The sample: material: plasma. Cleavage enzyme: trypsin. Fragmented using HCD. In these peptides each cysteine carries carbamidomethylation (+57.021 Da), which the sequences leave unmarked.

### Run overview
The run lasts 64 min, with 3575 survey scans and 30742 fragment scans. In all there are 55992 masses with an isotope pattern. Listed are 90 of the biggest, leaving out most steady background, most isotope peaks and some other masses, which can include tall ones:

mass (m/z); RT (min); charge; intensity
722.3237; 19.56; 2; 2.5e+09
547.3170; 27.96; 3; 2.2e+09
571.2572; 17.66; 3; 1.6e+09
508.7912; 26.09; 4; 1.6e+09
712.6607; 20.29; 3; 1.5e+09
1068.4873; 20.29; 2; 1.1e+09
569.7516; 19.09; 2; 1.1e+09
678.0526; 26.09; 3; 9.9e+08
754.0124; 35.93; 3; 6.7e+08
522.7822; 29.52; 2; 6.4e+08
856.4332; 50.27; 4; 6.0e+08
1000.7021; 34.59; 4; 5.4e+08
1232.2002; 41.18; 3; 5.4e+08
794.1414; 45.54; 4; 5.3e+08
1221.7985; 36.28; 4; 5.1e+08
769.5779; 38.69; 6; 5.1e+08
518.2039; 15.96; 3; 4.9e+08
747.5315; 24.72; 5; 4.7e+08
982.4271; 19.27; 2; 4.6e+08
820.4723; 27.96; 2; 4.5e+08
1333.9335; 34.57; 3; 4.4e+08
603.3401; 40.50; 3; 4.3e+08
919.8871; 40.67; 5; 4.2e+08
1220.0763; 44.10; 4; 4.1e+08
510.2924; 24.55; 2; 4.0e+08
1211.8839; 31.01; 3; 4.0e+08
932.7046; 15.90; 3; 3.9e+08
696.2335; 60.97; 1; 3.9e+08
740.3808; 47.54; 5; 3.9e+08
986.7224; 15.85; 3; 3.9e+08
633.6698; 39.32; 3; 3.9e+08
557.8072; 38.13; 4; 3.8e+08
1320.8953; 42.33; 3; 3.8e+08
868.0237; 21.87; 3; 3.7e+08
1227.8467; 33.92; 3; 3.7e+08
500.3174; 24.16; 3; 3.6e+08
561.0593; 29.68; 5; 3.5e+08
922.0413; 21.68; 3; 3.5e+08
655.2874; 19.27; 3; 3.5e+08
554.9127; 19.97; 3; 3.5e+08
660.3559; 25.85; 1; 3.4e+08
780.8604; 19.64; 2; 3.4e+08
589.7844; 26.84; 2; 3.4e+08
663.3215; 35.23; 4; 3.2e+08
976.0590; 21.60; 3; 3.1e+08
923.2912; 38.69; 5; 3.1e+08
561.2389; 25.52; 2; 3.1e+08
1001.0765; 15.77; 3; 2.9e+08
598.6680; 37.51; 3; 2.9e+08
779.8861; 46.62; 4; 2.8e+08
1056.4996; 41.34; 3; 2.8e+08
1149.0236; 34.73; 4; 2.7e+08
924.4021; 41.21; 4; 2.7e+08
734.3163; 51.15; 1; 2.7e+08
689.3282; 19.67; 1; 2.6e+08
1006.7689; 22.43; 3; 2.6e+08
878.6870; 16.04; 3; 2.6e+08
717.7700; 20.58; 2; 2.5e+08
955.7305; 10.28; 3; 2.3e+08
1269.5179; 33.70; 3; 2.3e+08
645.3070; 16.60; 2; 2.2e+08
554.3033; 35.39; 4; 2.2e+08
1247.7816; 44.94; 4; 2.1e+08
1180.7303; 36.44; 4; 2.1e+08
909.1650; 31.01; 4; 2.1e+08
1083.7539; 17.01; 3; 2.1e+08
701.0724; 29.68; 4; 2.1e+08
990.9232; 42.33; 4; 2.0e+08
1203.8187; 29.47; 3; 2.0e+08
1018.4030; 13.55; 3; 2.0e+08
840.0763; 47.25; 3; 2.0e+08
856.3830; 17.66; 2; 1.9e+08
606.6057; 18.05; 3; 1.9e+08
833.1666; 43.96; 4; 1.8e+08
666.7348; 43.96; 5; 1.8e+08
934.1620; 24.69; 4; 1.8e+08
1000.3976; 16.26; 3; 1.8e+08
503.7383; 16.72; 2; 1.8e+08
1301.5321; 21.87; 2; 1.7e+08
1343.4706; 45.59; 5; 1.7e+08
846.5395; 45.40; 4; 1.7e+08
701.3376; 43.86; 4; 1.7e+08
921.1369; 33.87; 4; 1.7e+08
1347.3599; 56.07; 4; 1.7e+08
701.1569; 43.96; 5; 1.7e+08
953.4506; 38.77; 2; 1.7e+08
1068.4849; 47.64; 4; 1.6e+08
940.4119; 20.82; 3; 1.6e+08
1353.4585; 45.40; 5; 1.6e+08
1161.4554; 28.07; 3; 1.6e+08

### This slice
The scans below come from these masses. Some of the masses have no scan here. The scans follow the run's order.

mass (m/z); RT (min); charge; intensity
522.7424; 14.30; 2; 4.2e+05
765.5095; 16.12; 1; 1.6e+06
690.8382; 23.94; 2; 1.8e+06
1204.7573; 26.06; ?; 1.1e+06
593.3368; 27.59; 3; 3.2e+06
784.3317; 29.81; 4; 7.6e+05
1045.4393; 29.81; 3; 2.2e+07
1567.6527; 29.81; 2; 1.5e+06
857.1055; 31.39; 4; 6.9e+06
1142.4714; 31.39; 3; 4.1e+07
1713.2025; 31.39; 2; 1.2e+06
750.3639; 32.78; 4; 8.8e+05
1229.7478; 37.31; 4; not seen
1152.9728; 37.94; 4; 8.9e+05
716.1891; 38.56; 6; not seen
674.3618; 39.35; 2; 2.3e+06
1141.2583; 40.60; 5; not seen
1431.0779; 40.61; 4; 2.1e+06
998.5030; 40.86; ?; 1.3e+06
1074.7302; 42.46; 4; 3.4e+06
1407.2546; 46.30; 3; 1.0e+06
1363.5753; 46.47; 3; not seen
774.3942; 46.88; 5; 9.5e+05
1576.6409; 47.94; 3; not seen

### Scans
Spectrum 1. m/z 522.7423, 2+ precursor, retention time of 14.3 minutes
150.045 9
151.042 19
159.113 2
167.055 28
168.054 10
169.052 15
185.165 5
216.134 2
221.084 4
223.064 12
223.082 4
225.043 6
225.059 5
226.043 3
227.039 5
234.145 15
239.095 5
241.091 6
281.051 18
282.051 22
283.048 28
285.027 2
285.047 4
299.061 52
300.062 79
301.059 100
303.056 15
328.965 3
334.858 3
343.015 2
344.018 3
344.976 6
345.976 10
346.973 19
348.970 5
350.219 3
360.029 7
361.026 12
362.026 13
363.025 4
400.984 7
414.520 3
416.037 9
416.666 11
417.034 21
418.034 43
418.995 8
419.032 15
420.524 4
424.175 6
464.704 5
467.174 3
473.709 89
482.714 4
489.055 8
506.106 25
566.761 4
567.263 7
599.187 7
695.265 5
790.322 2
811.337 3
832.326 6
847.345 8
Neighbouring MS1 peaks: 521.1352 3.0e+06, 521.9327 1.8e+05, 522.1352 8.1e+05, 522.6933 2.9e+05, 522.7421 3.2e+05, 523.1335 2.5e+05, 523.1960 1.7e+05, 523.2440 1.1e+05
Proposed sequence: unknown

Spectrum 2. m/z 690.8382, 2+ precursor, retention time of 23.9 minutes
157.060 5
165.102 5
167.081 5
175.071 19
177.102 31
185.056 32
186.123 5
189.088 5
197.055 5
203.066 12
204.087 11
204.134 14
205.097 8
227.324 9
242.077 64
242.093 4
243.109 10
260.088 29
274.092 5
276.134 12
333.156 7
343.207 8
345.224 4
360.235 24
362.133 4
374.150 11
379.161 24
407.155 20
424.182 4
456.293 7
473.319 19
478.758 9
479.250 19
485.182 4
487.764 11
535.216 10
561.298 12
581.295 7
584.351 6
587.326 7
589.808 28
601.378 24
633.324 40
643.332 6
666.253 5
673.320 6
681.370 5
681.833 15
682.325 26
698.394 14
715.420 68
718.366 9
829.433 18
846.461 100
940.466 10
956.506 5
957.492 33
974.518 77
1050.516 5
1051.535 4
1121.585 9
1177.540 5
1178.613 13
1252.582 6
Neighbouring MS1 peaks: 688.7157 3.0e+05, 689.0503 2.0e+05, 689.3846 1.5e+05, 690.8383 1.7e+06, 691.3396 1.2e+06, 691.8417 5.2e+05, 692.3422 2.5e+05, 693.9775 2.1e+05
Proposed sequence: DSGFQMNQLRGK (confidence 0.99)
Annotation:
- 846.461: y7
- 974.518: y8
- 715.420: y6
- 242.077: b3-H2O
- 633.324: y11^2
- 957.492: y8-NH3
- 185.056: b2-H2O
- 177.102: int. GF-CO
- 260.088: b3
- 589.808: y10^2
- 682.325: parent-NH3^2
- 379.161: a4
- 601.378: y5
- 360.235: y3
- 407.155: b4
- 479.250: y8-NH3^2
- 175.071: a2
- 473.319: y4
- 829.433: y7-NH3
- 681.833: parent-H2O^2
- 204.134: y2
- 698.394: y6-NH3
- 1178.613: y10
- 561.298: y9^2
- 203.066: b2
- 276.134: int. FQ
- 487.764: y8^2
- 374.150: int. QMN
- 535.216: b5
- 243.109: int. NQ
- 1121.585: y9
- 343.207: y3-NH3
- 205.097: int. GF
- 581.295: y10-NH3^2
- 333.156: int. GFQ
- 456.293: y4-NH3
- 584.351: y5-NH3
- 186.123: y2-H2O
- 666.253: b6
- 1177.540: b10

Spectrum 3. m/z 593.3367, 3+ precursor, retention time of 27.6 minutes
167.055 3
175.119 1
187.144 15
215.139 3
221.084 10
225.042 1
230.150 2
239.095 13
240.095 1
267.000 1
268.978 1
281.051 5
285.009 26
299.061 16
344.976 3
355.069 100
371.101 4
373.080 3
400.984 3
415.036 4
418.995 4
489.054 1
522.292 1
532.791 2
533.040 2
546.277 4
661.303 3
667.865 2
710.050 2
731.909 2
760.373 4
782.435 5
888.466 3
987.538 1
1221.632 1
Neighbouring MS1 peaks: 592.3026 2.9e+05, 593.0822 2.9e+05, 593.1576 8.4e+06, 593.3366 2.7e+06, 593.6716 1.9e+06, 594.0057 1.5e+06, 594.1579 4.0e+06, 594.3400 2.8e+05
Proposed sequence: TITKLSFVKVDSHFR (confidence 0.99)
Annotation:
- 187.144: a2
- 782.435: y13^2
- 760.373: y6
- 546.277: y4
- 661.303: y5
- 888.466: y7
- 215.139: b2
- 667.865: y11^2
- 731.909: y12^2
- 1221.632: y10
- 175.119: y1
- 987.538: y8

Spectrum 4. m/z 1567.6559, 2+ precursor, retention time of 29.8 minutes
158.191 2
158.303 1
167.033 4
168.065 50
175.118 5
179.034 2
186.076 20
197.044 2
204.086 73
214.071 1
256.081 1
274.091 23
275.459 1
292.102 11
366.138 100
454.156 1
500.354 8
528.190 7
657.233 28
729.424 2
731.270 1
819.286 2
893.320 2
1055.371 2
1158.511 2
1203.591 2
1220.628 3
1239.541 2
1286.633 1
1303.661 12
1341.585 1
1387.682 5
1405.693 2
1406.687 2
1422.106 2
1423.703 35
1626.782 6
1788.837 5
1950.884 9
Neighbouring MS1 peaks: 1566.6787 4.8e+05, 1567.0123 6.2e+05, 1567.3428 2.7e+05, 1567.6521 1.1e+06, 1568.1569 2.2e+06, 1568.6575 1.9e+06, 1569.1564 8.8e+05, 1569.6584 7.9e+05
Proposed sequence: N(HexNAc4Hex5NeuAc1)FTENDLLVR (confidence 0.90)
Annotation:
- 366.138: HexHexNAc
- 204.086: HexNAc
- 168.065: HexNAc-2H2O
- 1423.703: Y1
- 657.233: HexHexNAcNeuAc
- 274.091: NeuAc-H2O
- 186.076: HexNAc-H2O
- 292.102: NeuAc
- 1950.884: Y4
- 500.354: y4
- 528.190: Hex2HexNAc
- 1626.782: Y2
- 175.118: y1
- 1788.837: Y3
- 1220.628: Y0
- 729.424: y6

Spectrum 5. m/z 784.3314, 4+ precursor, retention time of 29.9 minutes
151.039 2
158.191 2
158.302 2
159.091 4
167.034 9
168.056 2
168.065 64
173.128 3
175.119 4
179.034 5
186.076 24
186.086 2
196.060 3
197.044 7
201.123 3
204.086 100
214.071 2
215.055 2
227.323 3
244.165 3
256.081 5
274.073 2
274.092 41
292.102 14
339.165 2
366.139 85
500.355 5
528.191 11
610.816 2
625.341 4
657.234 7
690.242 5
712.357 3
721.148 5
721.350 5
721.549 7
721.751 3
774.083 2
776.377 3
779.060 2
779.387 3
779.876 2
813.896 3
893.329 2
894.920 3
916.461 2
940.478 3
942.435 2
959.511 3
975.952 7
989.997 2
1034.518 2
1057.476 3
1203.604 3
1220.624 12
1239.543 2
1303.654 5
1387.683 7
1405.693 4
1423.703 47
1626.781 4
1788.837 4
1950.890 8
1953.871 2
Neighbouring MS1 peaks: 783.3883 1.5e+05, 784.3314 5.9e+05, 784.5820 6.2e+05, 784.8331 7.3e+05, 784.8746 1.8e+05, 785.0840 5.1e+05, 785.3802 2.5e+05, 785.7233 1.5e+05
Proposed sequence: NFTENDLLVR carrying about 1914 Da of N-glycan of unsettled composition (confidence 0.90)
Annotation:
- 204.086: HexNAc
- 366.139: HexHexNAc
- 168.065: HexNAc-2H2O
- 1423.703: Y1
- 274.092: NeuAc-H2O
- 186.076: HexNAc-H2O
- 292.102: NeuAc
- 1220.624: Y0
- 528.191: Hex2HexNAc
- 1950.890: Y4
- 975.952: Y4^2
- 657.234: HexHexNAcNeuAc
- 500.355: y4
- 175.119: y1
- 1788.837: Y3
- 1626.781: Y2
- 813.896: Y2^2
- 959.511: y8
- 712.357: Y1^2
- 894.920: Y3^2
- 610.816: Y0^2

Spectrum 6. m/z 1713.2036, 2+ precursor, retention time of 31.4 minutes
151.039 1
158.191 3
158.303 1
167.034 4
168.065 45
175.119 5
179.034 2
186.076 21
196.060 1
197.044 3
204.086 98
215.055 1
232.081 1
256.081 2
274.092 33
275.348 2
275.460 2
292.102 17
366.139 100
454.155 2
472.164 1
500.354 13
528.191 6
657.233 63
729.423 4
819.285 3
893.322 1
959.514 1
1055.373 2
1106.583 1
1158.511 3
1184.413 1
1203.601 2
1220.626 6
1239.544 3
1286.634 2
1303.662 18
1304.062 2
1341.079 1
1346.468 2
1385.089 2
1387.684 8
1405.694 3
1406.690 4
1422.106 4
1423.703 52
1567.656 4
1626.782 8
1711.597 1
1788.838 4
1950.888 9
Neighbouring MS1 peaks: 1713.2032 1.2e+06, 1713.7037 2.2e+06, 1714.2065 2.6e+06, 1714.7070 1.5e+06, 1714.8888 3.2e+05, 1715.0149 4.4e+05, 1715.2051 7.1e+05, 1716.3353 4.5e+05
Proposed sequence: N(HexNAc4Hex5NeuAc2)FTENDLLVR (confidence 0.90)
Annotation:
- 366.139: HexHexNAc
- 204.086: HexNAc
- 657.233: HexHexNAcNeuAc
- 1423.703: Y1
- 168.065: HexNAc-2H2O
- 274.092: NeuAc-H2O
- 186.076: HexNAc-H2O
- 292.102: NeuAc
- 500.354: y4
- 1950.888: Y4
- 1626.782: Y2
- 528.191: Hex2HexNAc
- 1220.626: Y0
- 175.119: y1
- 1788.838: Y3
- 729.423: y6
- 1106.583: y9
- 959.514: y8

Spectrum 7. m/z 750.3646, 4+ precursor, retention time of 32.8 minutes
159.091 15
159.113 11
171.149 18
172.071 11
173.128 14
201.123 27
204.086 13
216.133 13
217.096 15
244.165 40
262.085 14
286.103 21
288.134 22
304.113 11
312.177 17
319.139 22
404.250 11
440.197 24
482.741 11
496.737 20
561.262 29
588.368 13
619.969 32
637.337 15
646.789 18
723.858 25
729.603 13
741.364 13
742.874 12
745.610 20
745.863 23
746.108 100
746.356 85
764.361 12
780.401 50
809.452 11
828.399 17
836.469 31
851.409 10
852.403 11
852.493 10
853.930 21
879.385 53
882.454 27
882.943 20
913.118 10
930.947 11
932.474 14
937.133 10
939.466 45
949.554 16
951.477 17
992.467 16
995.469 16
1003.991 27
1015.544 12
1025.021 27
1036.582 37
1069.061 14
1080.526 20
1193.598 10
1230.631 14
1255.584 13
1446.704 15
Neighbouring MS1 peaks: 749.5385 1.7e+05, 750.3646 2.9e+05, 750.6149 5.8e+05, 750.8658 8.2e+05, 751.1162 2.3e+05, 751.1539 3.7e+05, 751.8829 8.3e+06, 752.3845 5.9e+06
Proposed sequence: TCSKSSIDIENGFISESQYTYALKEK (confidence 0.99)
Annotation:
- 746.108: parent-NH3^4
- 746.356: b7-H2O
- 879.385: b8
- 780.401: y13^2
- 939.466: y16^2
- 561.262: b10^2
- 882.454: y15^2
- 201.123: int. SI
- 1003.991: y17^2
- 723.858: y12^2
- 440.197: b8^2
- 745.863: parent-H2O^4
- 319.139: int. NGF
- 853.930: y14^2
- 286.103: int. SES-H2O
- 496.737: b9^2
- 646.789: b12^2
- 992.467: b9
- 995.469: y17-NH3^2
- 1446.704: y12
- 1230.631: y10
- 262.085: b2
- 173.128: int. SI-CO
- 216.133: int. SK
- 588.368: y5
- 764.361: b7
- 1015.544: y8
- 930.947: y16-NH3^2
- 304.113: int. SES
- 404.250: y3
- 172.071: int. NG
- 852.493: y7
- 913.118: y24^3

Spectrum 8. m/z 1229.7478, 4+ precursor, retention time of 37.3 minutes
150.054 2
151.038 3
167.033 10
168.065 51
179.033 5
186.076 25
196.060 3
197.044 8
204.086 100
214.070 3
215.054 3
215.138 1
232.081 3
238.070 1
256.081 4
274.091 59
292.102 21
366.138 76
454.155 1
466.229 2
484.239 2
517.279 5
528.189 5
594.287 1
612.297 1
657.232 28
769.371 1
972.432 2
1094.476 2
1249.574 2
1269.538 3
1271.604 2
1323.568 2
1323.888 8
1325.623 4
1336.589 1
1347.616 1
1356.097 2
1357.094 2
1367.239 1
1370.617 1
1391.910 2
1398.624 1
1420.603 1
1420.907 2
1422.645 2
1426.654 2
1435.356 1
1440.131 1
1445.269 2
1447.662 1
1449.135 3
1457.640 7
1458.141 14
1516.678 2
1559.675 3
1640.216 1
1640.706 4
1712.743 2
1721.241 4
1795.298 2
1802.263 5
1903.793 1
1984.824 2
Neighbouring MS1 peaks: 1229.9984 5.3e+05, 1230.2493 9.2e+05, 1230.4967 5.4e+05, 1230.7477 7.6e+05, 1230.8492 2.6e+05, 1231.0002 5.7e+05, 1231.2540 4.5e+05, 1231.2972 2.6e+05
Proposed sequence: not identified

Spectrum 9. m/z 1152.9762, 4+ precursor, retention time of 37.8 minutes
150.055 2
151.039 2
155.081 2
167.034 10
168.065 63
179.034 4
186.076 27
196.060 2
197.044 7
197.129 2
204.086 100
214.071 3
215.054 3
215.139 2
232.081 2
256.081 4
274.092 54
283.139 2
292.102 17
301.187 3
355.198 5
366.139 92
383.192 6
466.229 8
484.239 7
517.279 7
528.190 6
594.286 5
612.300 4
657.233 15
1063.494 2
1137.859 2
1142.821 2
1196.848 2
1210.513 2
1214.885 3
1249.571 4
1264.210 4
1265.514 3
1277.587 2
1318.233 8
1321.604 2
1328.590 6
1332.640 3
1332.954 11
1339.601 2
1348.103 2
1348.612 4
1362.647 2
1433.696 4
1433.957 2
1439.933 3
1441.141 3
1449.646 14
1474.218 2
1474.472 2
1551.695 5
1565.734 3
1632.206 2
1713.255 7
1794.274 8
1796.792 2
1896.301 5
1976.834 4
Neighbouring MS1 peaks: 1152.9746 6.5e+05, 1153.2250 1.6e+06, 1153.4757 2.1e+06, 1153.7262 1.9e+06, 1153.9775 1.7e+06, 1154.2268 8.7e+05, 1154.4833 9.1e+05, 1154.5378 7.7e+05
Proposed sequence: ELPGVCN(HexNAc4Hex5NeuAc1)ETMMALWEECKPCLK (confidence 0.90)
Annotation:
- 204.086: HexNAc
- 366.139: HexHexNAc
- 168.065: HexNAc-2H2O
- 274.092: NeuAc-H2O
- 186.076: HexNAc-H2O
- 292.102: NeuAc
- 657.233: HexHexNAcNeuAc
- 1449.646: Y1^2
- 1794.274: Y5^2
- 517.279: y4
- 1713.255: Y4^2
- 528.190: Hex2HexNAc
- 1433.696: y11
- 1249.571: y9
- 1348.612: Y0^2 13C
- 215.139: a2
- 1632.206: Y3^2
- 1063.494: y8
- 1362.647: y10
- 155.081: int. PG
- 1348.103: Y0^2
- 1796.792: y14

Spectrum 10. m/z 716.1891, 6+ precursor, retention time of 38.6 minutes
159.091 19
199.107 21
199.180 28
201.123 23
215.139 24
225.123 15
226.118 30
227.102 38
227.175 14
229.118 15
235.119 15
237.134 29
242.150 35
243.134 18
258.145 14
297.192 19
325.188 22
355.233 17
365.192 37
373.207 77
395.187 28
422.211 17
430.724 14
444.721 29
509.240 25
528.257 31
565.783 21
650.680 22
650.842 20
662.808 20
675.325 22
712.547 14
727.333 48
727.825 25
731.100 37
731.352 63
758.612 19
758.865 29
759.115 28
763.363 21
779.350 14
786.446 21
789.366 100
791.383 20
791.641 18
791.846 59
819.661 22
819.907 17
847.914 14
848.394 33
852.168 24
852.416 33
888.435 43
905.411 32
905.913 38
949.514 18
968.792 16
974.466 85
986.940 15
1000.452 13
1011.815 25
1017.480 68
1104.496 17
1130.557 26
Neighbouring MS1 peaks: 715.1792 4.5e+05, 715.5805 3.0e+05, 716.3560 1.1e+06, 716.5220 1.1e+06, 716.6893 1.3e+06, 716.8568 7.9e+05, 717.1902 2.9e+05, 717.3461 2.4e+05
Proposed sequence: VHQYFNVELIQPGAVKVYAYYNLEESCTRFYHPEK (confidence 0.90)
Annotation:
- 789.366: b6
- 974.466: y24^3
- 373.207: y3
- 1017.480: b8
- 791.846: y12^2
- 727.333: y11^2
- 888.435: b7
- 905.913: y14^2 13C
- 227.102: int. PE
- 365.192: b3
- 242.150: int. IQ
- 848.394: y13^2
- 905.411: y14^2
- 528.257: b4
- 226.118: int. QP
- 237.134: b2
- 444.721: b7^2
- 199.180: int. LI-CO
- 395.187: b6^2
- 1130.557: b9
- 509.240: b8^2
- 215.139: int. EL-CO
- 201.123: int. VE-CO
- 675.325: b5
- 325.188: int. PGAV
- 199.107: int. PE-CO
- 565.783: b9^2
- 662.808: y10^2
- 243.134: int. EL
- 355.233: int. LIQ
- 225.123: int. EL-H2O
- 229.118: int. VE
- 986.940: y15^2
- 235.119: int. HP
- 227.175: int. LI
- 258.145: y2-H2O
- 1000.452: b8-NH3

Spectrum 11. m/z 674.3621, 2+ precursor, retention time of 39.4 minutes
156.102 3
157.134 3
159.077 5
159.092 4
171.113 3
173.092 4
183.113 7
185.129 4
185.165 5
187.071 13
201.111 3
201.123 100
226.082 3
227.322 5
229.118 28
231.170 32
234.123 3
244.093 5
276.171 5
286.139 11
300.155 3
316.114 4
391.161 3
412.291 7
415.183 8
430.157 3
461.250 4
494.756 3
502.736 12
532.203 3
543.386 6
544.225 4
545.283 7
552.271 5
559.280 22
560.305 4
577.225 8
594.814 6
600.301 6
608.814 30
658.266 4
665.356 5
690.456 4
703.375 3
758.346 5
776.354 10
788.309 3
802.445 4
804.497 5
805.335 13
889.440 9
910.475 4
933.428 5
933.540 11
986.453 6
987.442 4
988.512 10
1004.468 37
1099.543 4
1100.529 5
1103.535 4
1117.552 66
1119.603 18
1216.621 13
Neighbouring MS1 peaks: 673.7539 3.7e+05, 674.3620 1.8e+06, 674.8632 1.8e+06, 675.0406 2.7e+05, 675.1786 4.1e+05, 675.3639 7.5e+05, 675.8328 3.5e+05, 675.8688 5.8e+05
Proposed sequence: DLGEENFKALVL (confidence 0.99)
Annotation:
- 201.123: a2
- 1117.552: b10
- 1004.468: b9
- 231.170: y2
- 608.814: b11^2
- 229.118: b2
- 559.280: b10^2
- 1119.603: y10
- 1216.621: b11
- 187.071: int. GE
- 805.335: b7
- 502.736: b9^2
- 933.540: y8
- 286.139: b3
- 415.183: b4
- 412.291: int. KALV
- 543.386: y5
- 986.453: b9-H2O
- 600.301: b11-NH3^2
- 804.497: y7
- 665.356: parent-H2O^2
- 244.093: int. EN
- 159.077: int. GE-CO
- 276.171: int. FK
- 1100.529: b10-NH3
- 933.428: b8
- 658.266: b6
- 461.250: int. NFKA
- 560.305: y10^2
- 544.225: b5
- 1099.543: b10-H2O
- 987.442: b9-NH3
- 690.456: y6
- 185.129: int. AL
- 316.114: int. GEE
- 788.309: b7-NH3
- 430.157: int. GEEN
- 226.082: int. EN-H2O
- 391.161: int. ENF
- 300.155: int. LGE
- 171.113: int. LG
- 157.134: int. AL-CO

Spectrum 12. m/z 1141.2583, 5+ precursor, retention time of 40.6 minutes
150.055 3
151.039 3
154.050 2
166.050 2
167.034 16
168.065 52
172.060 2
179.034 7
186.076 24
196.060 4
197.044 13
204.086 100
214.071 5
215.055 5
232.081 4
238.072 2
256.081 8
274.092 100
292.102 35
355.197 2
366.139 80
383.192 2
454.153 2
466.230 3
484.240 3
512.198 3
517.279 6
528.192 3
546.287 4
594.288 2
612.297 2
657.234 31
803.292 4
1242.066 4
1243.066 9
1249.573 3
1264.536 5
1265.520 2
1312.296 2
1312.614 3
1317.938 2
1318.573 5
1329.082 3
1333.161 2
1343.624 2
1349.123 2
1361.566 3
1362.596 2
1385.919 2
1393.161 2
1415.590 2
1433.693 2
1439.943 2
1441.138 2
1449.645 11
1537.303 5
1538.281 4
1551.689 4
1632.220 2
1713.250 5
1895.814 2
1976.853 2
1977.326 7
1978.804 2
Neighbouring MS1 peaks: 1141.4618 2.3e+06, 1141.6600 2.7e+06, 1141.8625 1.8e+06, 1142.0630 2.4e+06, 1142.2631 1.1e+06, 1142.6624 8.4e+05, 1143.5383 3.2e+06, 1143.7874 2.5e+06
Proposed sequence: none found

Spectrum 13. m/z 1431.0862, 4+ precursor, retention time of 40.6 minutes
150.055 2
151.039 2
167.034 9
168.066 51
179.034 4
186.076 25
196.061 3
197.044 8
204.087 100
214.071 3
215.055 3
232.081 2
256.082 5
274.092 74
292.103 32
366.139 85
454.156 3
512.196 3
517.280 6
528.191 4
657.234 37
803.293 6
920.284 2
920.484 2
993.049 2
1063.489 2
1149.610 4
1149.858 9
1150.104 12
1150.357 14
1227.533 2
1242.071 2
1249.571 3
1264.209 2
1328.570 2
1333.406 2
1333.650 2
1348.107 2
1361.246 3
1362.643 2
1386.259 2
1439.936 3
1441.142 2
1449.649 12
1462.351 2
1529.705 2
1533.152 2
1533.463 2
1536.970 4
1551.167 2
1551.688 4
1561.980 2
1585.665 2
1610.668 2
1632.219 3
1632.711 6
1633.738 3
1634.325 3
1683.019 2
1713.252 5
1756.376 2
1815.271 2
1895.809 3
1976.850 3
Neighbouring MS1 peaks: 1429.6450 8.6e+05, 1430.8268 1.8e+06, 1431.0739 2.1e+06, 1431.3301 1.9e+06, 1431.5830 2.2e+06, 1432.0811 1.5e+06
Proposed sequence: no reliable match

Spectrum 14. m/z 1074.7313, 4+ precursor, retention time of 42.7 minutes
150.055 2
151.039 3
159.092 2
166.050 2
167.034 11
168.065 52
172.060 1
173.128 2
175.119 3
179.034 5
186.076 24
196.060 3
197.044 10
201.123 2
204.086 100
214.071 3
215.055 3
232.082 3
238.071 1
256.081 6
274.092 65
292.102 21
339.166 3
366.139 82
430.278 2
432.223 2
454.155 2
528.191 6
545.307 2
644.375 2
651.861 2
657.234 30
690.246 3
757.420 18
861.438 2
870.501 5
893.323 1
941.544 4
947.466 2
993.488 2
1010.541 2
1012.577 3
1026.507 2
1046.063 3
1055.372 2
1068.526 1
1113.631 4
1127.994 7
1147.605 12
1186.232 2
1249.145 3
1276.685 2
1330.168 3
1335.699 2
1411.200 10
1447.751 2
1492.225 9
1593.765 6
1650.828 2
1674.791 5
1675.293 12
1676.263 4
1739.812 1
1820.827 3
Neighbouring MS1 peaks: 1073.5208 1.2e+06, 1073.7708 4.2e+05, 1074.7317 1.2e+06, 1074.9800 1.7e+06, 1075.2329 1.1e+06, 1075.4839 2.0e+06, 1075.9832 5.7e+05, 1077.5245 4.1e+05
Proposed sequence: GFGVAIVGN(HexNAc4Hex5NeuAc2)YTAALPTEAALR (confidence 0.90)
Annotation:
- 204.086: HexNAc
- 366.139: HexHexNAc
- 274.092: NeuAc-H2O
- 168.065: HexNAc-2H2O
- 657.234: HexHexNAcNeuAc
- 186.076: HexNAc-H2O
- 292.102: NeuAc
- 757.420: y7
- 1147.605: Y1^2
- 1411.200: Y4^2
- 1492.225: Y5^2
- 528.191: Hex2HexNAc
- 870.501: y8
- 1113.631: y11
- 941.544: y9
- 175.119: y1
- 1012.577: y10
- 1249.145: Y2^2
- 1330.168: Y3^2
- 1046.063: Y0^2
- 1276.685: y12
- 430.278: y4
- 1447.751: y14
- 432.223: b5
- 545.307: b6
- 644.375: b7

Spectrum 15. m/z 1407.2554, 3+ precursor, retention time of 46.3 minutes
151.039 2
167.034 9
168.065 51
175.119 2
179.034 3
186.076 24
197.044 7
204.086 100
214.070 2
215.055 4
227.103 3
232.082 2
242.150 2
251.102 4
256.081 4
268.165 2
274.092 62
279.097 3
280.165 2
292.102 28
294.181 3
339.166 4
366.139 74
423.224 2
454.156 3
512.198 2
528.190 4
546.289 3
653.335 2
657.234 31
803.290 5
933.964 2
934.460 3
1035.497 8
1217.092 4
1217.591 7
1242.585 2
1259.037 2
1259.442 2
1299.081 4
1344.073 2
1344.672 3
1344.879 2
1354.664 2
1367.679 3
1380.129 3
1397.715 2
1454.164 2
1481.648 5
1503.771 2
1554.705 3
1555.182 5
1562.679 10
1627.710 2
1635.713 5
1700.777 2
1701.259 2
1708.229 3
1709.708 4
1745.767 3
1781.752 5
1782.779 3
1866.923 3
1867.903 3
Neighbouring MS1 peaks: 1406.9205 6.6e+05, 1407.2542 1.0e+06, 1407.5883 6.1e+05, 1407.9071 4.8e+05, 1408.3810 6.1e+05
Proposed sequence: LGACN(HexNAc4Hex5Fuc1NeuAc2)DTLQQLMEVFK via the M+2 peak (confidence 0.90)
Annotation:
- 204.086: HexNAc
- 366.139: HexHexNAc
- 274.092: NeuAc-H2O
- 168.065: HexNAc-2H2O
- 657.234: HexHexNAcNeuAc
- 292.102: NeuAc
- 186.076: HexNAc-H2O
- 1035.497: Y1^2
- 528.190: Hex2HexNAc
- 1299.081: Y4^2
- 934.460: Y0^2 13C
- 1866.923: Y0
- 1380.129: Y5^2
- 294.181: y2
- 933.964: Y0^2
- 512.198: HexHexNAcFuc
- 242.150: b3
- 653.335: y5

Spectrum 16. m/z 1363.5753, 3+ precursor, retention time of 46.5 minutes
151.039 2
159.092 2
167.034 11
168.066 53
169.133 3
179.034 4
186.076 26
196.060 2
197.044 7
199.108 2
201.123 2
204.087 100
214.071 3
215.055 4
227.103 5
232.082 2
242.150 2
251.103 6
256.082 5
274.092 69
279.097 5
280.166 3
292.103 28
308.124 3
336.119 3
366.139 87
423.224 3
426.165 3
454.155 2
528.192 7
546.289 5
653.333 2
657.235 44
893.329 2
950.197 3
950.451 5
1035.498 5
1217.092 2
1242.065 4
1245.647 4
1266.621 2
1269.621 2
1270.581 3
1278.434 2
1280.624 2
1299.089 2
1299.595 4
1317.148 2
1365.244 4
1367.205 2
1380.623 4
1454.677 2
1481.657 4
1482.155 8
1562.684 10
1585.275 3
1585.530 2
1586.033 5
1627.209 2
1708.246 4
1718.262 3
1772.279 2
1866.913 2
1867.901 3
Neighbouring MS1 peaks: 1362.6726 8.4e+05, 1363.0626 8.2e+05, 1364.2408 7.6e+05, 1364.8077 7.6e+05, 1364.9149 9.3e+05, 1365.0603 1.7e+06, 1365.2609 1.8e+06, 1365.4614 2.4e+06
Proposed sequence: unassigned

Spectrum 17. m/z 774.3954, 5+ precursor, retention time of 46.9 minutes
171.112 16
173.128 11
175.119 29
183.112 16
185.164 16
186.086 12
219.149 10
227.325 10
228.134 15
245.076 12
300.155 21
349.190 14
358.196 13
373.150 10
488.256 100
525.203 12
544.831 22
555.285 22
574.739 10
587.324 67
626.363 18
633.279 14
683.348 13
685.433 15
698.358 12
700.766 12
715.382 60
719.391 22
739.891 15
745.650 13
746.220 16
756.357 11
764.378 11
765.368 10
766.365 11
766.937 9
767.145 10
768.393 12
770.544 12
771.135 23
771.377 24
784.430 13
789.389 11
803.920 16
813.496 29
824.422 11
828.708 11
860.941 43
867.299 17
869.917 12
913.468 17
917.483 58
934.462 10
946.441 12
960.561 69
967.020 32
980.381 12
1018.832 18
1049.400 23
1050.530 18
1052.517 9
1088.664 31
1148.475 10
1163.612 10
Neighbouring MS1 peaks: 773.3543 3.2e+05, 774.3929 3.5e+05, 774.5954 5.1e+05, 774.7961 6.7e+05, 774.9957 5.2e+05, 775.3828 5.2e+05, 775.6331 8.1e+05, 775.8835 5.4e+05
Proposed sequence: LVKVQLSNDFDEYIMAIEQTIKSGSDEVQVGQQR (confidence 0.60); another sequence or form (confidence 0.40)
Annotation:
- 488.256: y4
- 587.324: y5
- 715.382: y6
- 175.119: y1
- 1018.832: b27^3
- 185.164: a2
- 358.196: y6^2
- 698.358: y6-NH3
- 824.422: b14-NH3^2

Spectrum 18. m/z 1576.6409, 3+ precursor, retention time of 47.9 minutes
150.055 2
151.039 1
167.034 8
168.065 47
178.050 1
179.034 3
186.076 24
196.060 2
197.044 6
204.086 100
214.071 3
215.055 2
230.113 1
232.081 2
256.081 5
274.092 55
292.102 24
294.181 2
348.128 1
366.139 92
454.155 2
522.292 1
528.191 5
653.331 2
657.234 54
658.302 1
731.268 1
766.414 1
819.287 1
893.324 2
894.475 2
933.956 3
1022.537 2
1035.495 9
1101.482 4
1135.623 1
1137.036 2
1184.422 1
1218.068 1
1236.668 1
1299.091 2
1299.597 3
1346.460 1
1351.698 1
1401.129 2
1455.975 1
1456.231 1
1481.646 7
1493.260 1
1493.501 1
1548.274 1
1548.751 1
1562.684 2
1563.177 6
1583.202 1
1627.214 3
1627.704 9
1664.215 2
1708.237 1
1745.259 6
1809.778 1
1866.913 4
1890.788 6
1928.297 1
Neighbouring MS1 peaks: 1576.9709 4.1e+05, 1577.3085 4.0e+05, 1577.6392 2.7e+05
Proposed sequence: LGACN(HexNAc5Hex6NeuAc3)DTLQQLMEVFK (confidence 0.90)
Annotation:
- 204.086: HexNAc
- 366.139: HexHexNAc
- 274.092: NeuAc-H2O
- 657.234: HexHexNAcNeuAc
- 168.065: HexNAc-2H2O
- 292.102: NeuAc
- 186.076: HexNAc-H2O
- 1035.495: Y1^2
- 528.191: Hex2HexNAc
- 1101.482: b10
- 1866.913: Y0
- 1299.597: Y4^2 13C
- 933.956: Y0^2
- 894.475: y7
- 294.181: y2
- 1137.036: Y2^2
- 1022.537: y8
- 653.331: y5
- 1299.091: Y4^2
- 1218.068: Y3^2
- 1236.668: y10
- 522.292: y4
- 766.414: y6
- 1135.623: y9
- 1351.698: y11

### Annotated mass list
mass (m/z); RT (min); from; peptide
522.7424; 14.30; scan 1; unlabelled
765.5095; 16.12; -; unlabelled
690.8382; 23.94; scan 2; DSGFQMNQLRGK
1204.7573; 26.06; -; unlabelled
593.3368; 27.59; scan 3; TITKLSFVKVDSHFR
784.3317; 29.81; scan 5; NFTENDLLVR plus an N-glycan near 1914 Da; its composition is open
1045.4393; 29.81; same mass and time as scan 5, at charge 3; NFTENDLLVR, glycosylated (about 1914 Da of glycan, composition uncertain)
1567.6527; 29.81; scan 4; N(HexNAc4Hex5NeuAc1)FTENDLLVR
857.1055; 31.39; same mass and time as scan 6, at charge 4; N(HexNAc4Hex5NeuAc2)FTENDLLVR
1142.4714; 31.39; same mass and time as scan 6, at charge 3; N(HexNAc4Hex5NeuAc2)FTENDLLVR
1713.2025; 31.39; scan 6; N(HexNAc4Hex5NeuAc2)FTENDLLVR
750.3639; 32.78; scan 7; TCSKSSIDIENGFISESQYTYALKEK
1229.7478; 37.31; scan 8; unlabelled
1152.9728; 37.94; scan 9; ELPGVCN(HexNAc4Hex5NeuAc1)ETMMALWEECKPCLK
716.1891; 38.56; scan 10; VHQYFNVELIQPGAVKVYAYYNLEESCTRFYHPEK
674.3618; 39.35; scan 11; DLGEENFKALVL
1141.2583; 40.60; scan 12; unlabelled
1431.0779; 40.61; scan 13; unlabelled
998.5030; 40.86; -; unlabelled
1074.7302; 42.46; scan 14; GFGVAIVGN(HexNAc4Hex5NeuAc2)YTAALPTEAALR
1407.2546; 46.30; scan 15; LGACN(HexNAc4Hex5Fuc1NeuAc2)DTLQQLMEVFK via the M+2 peak
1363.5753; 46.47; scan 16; unlabelled
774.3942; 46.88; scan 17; LVKVQLSNDFDEYIMAIEQTIKSGSDEVQVGQQR (uncertain)
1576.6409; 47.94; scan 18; LGACN(HexNAc5Hex6NeuAc3)DTLQQLMEVFK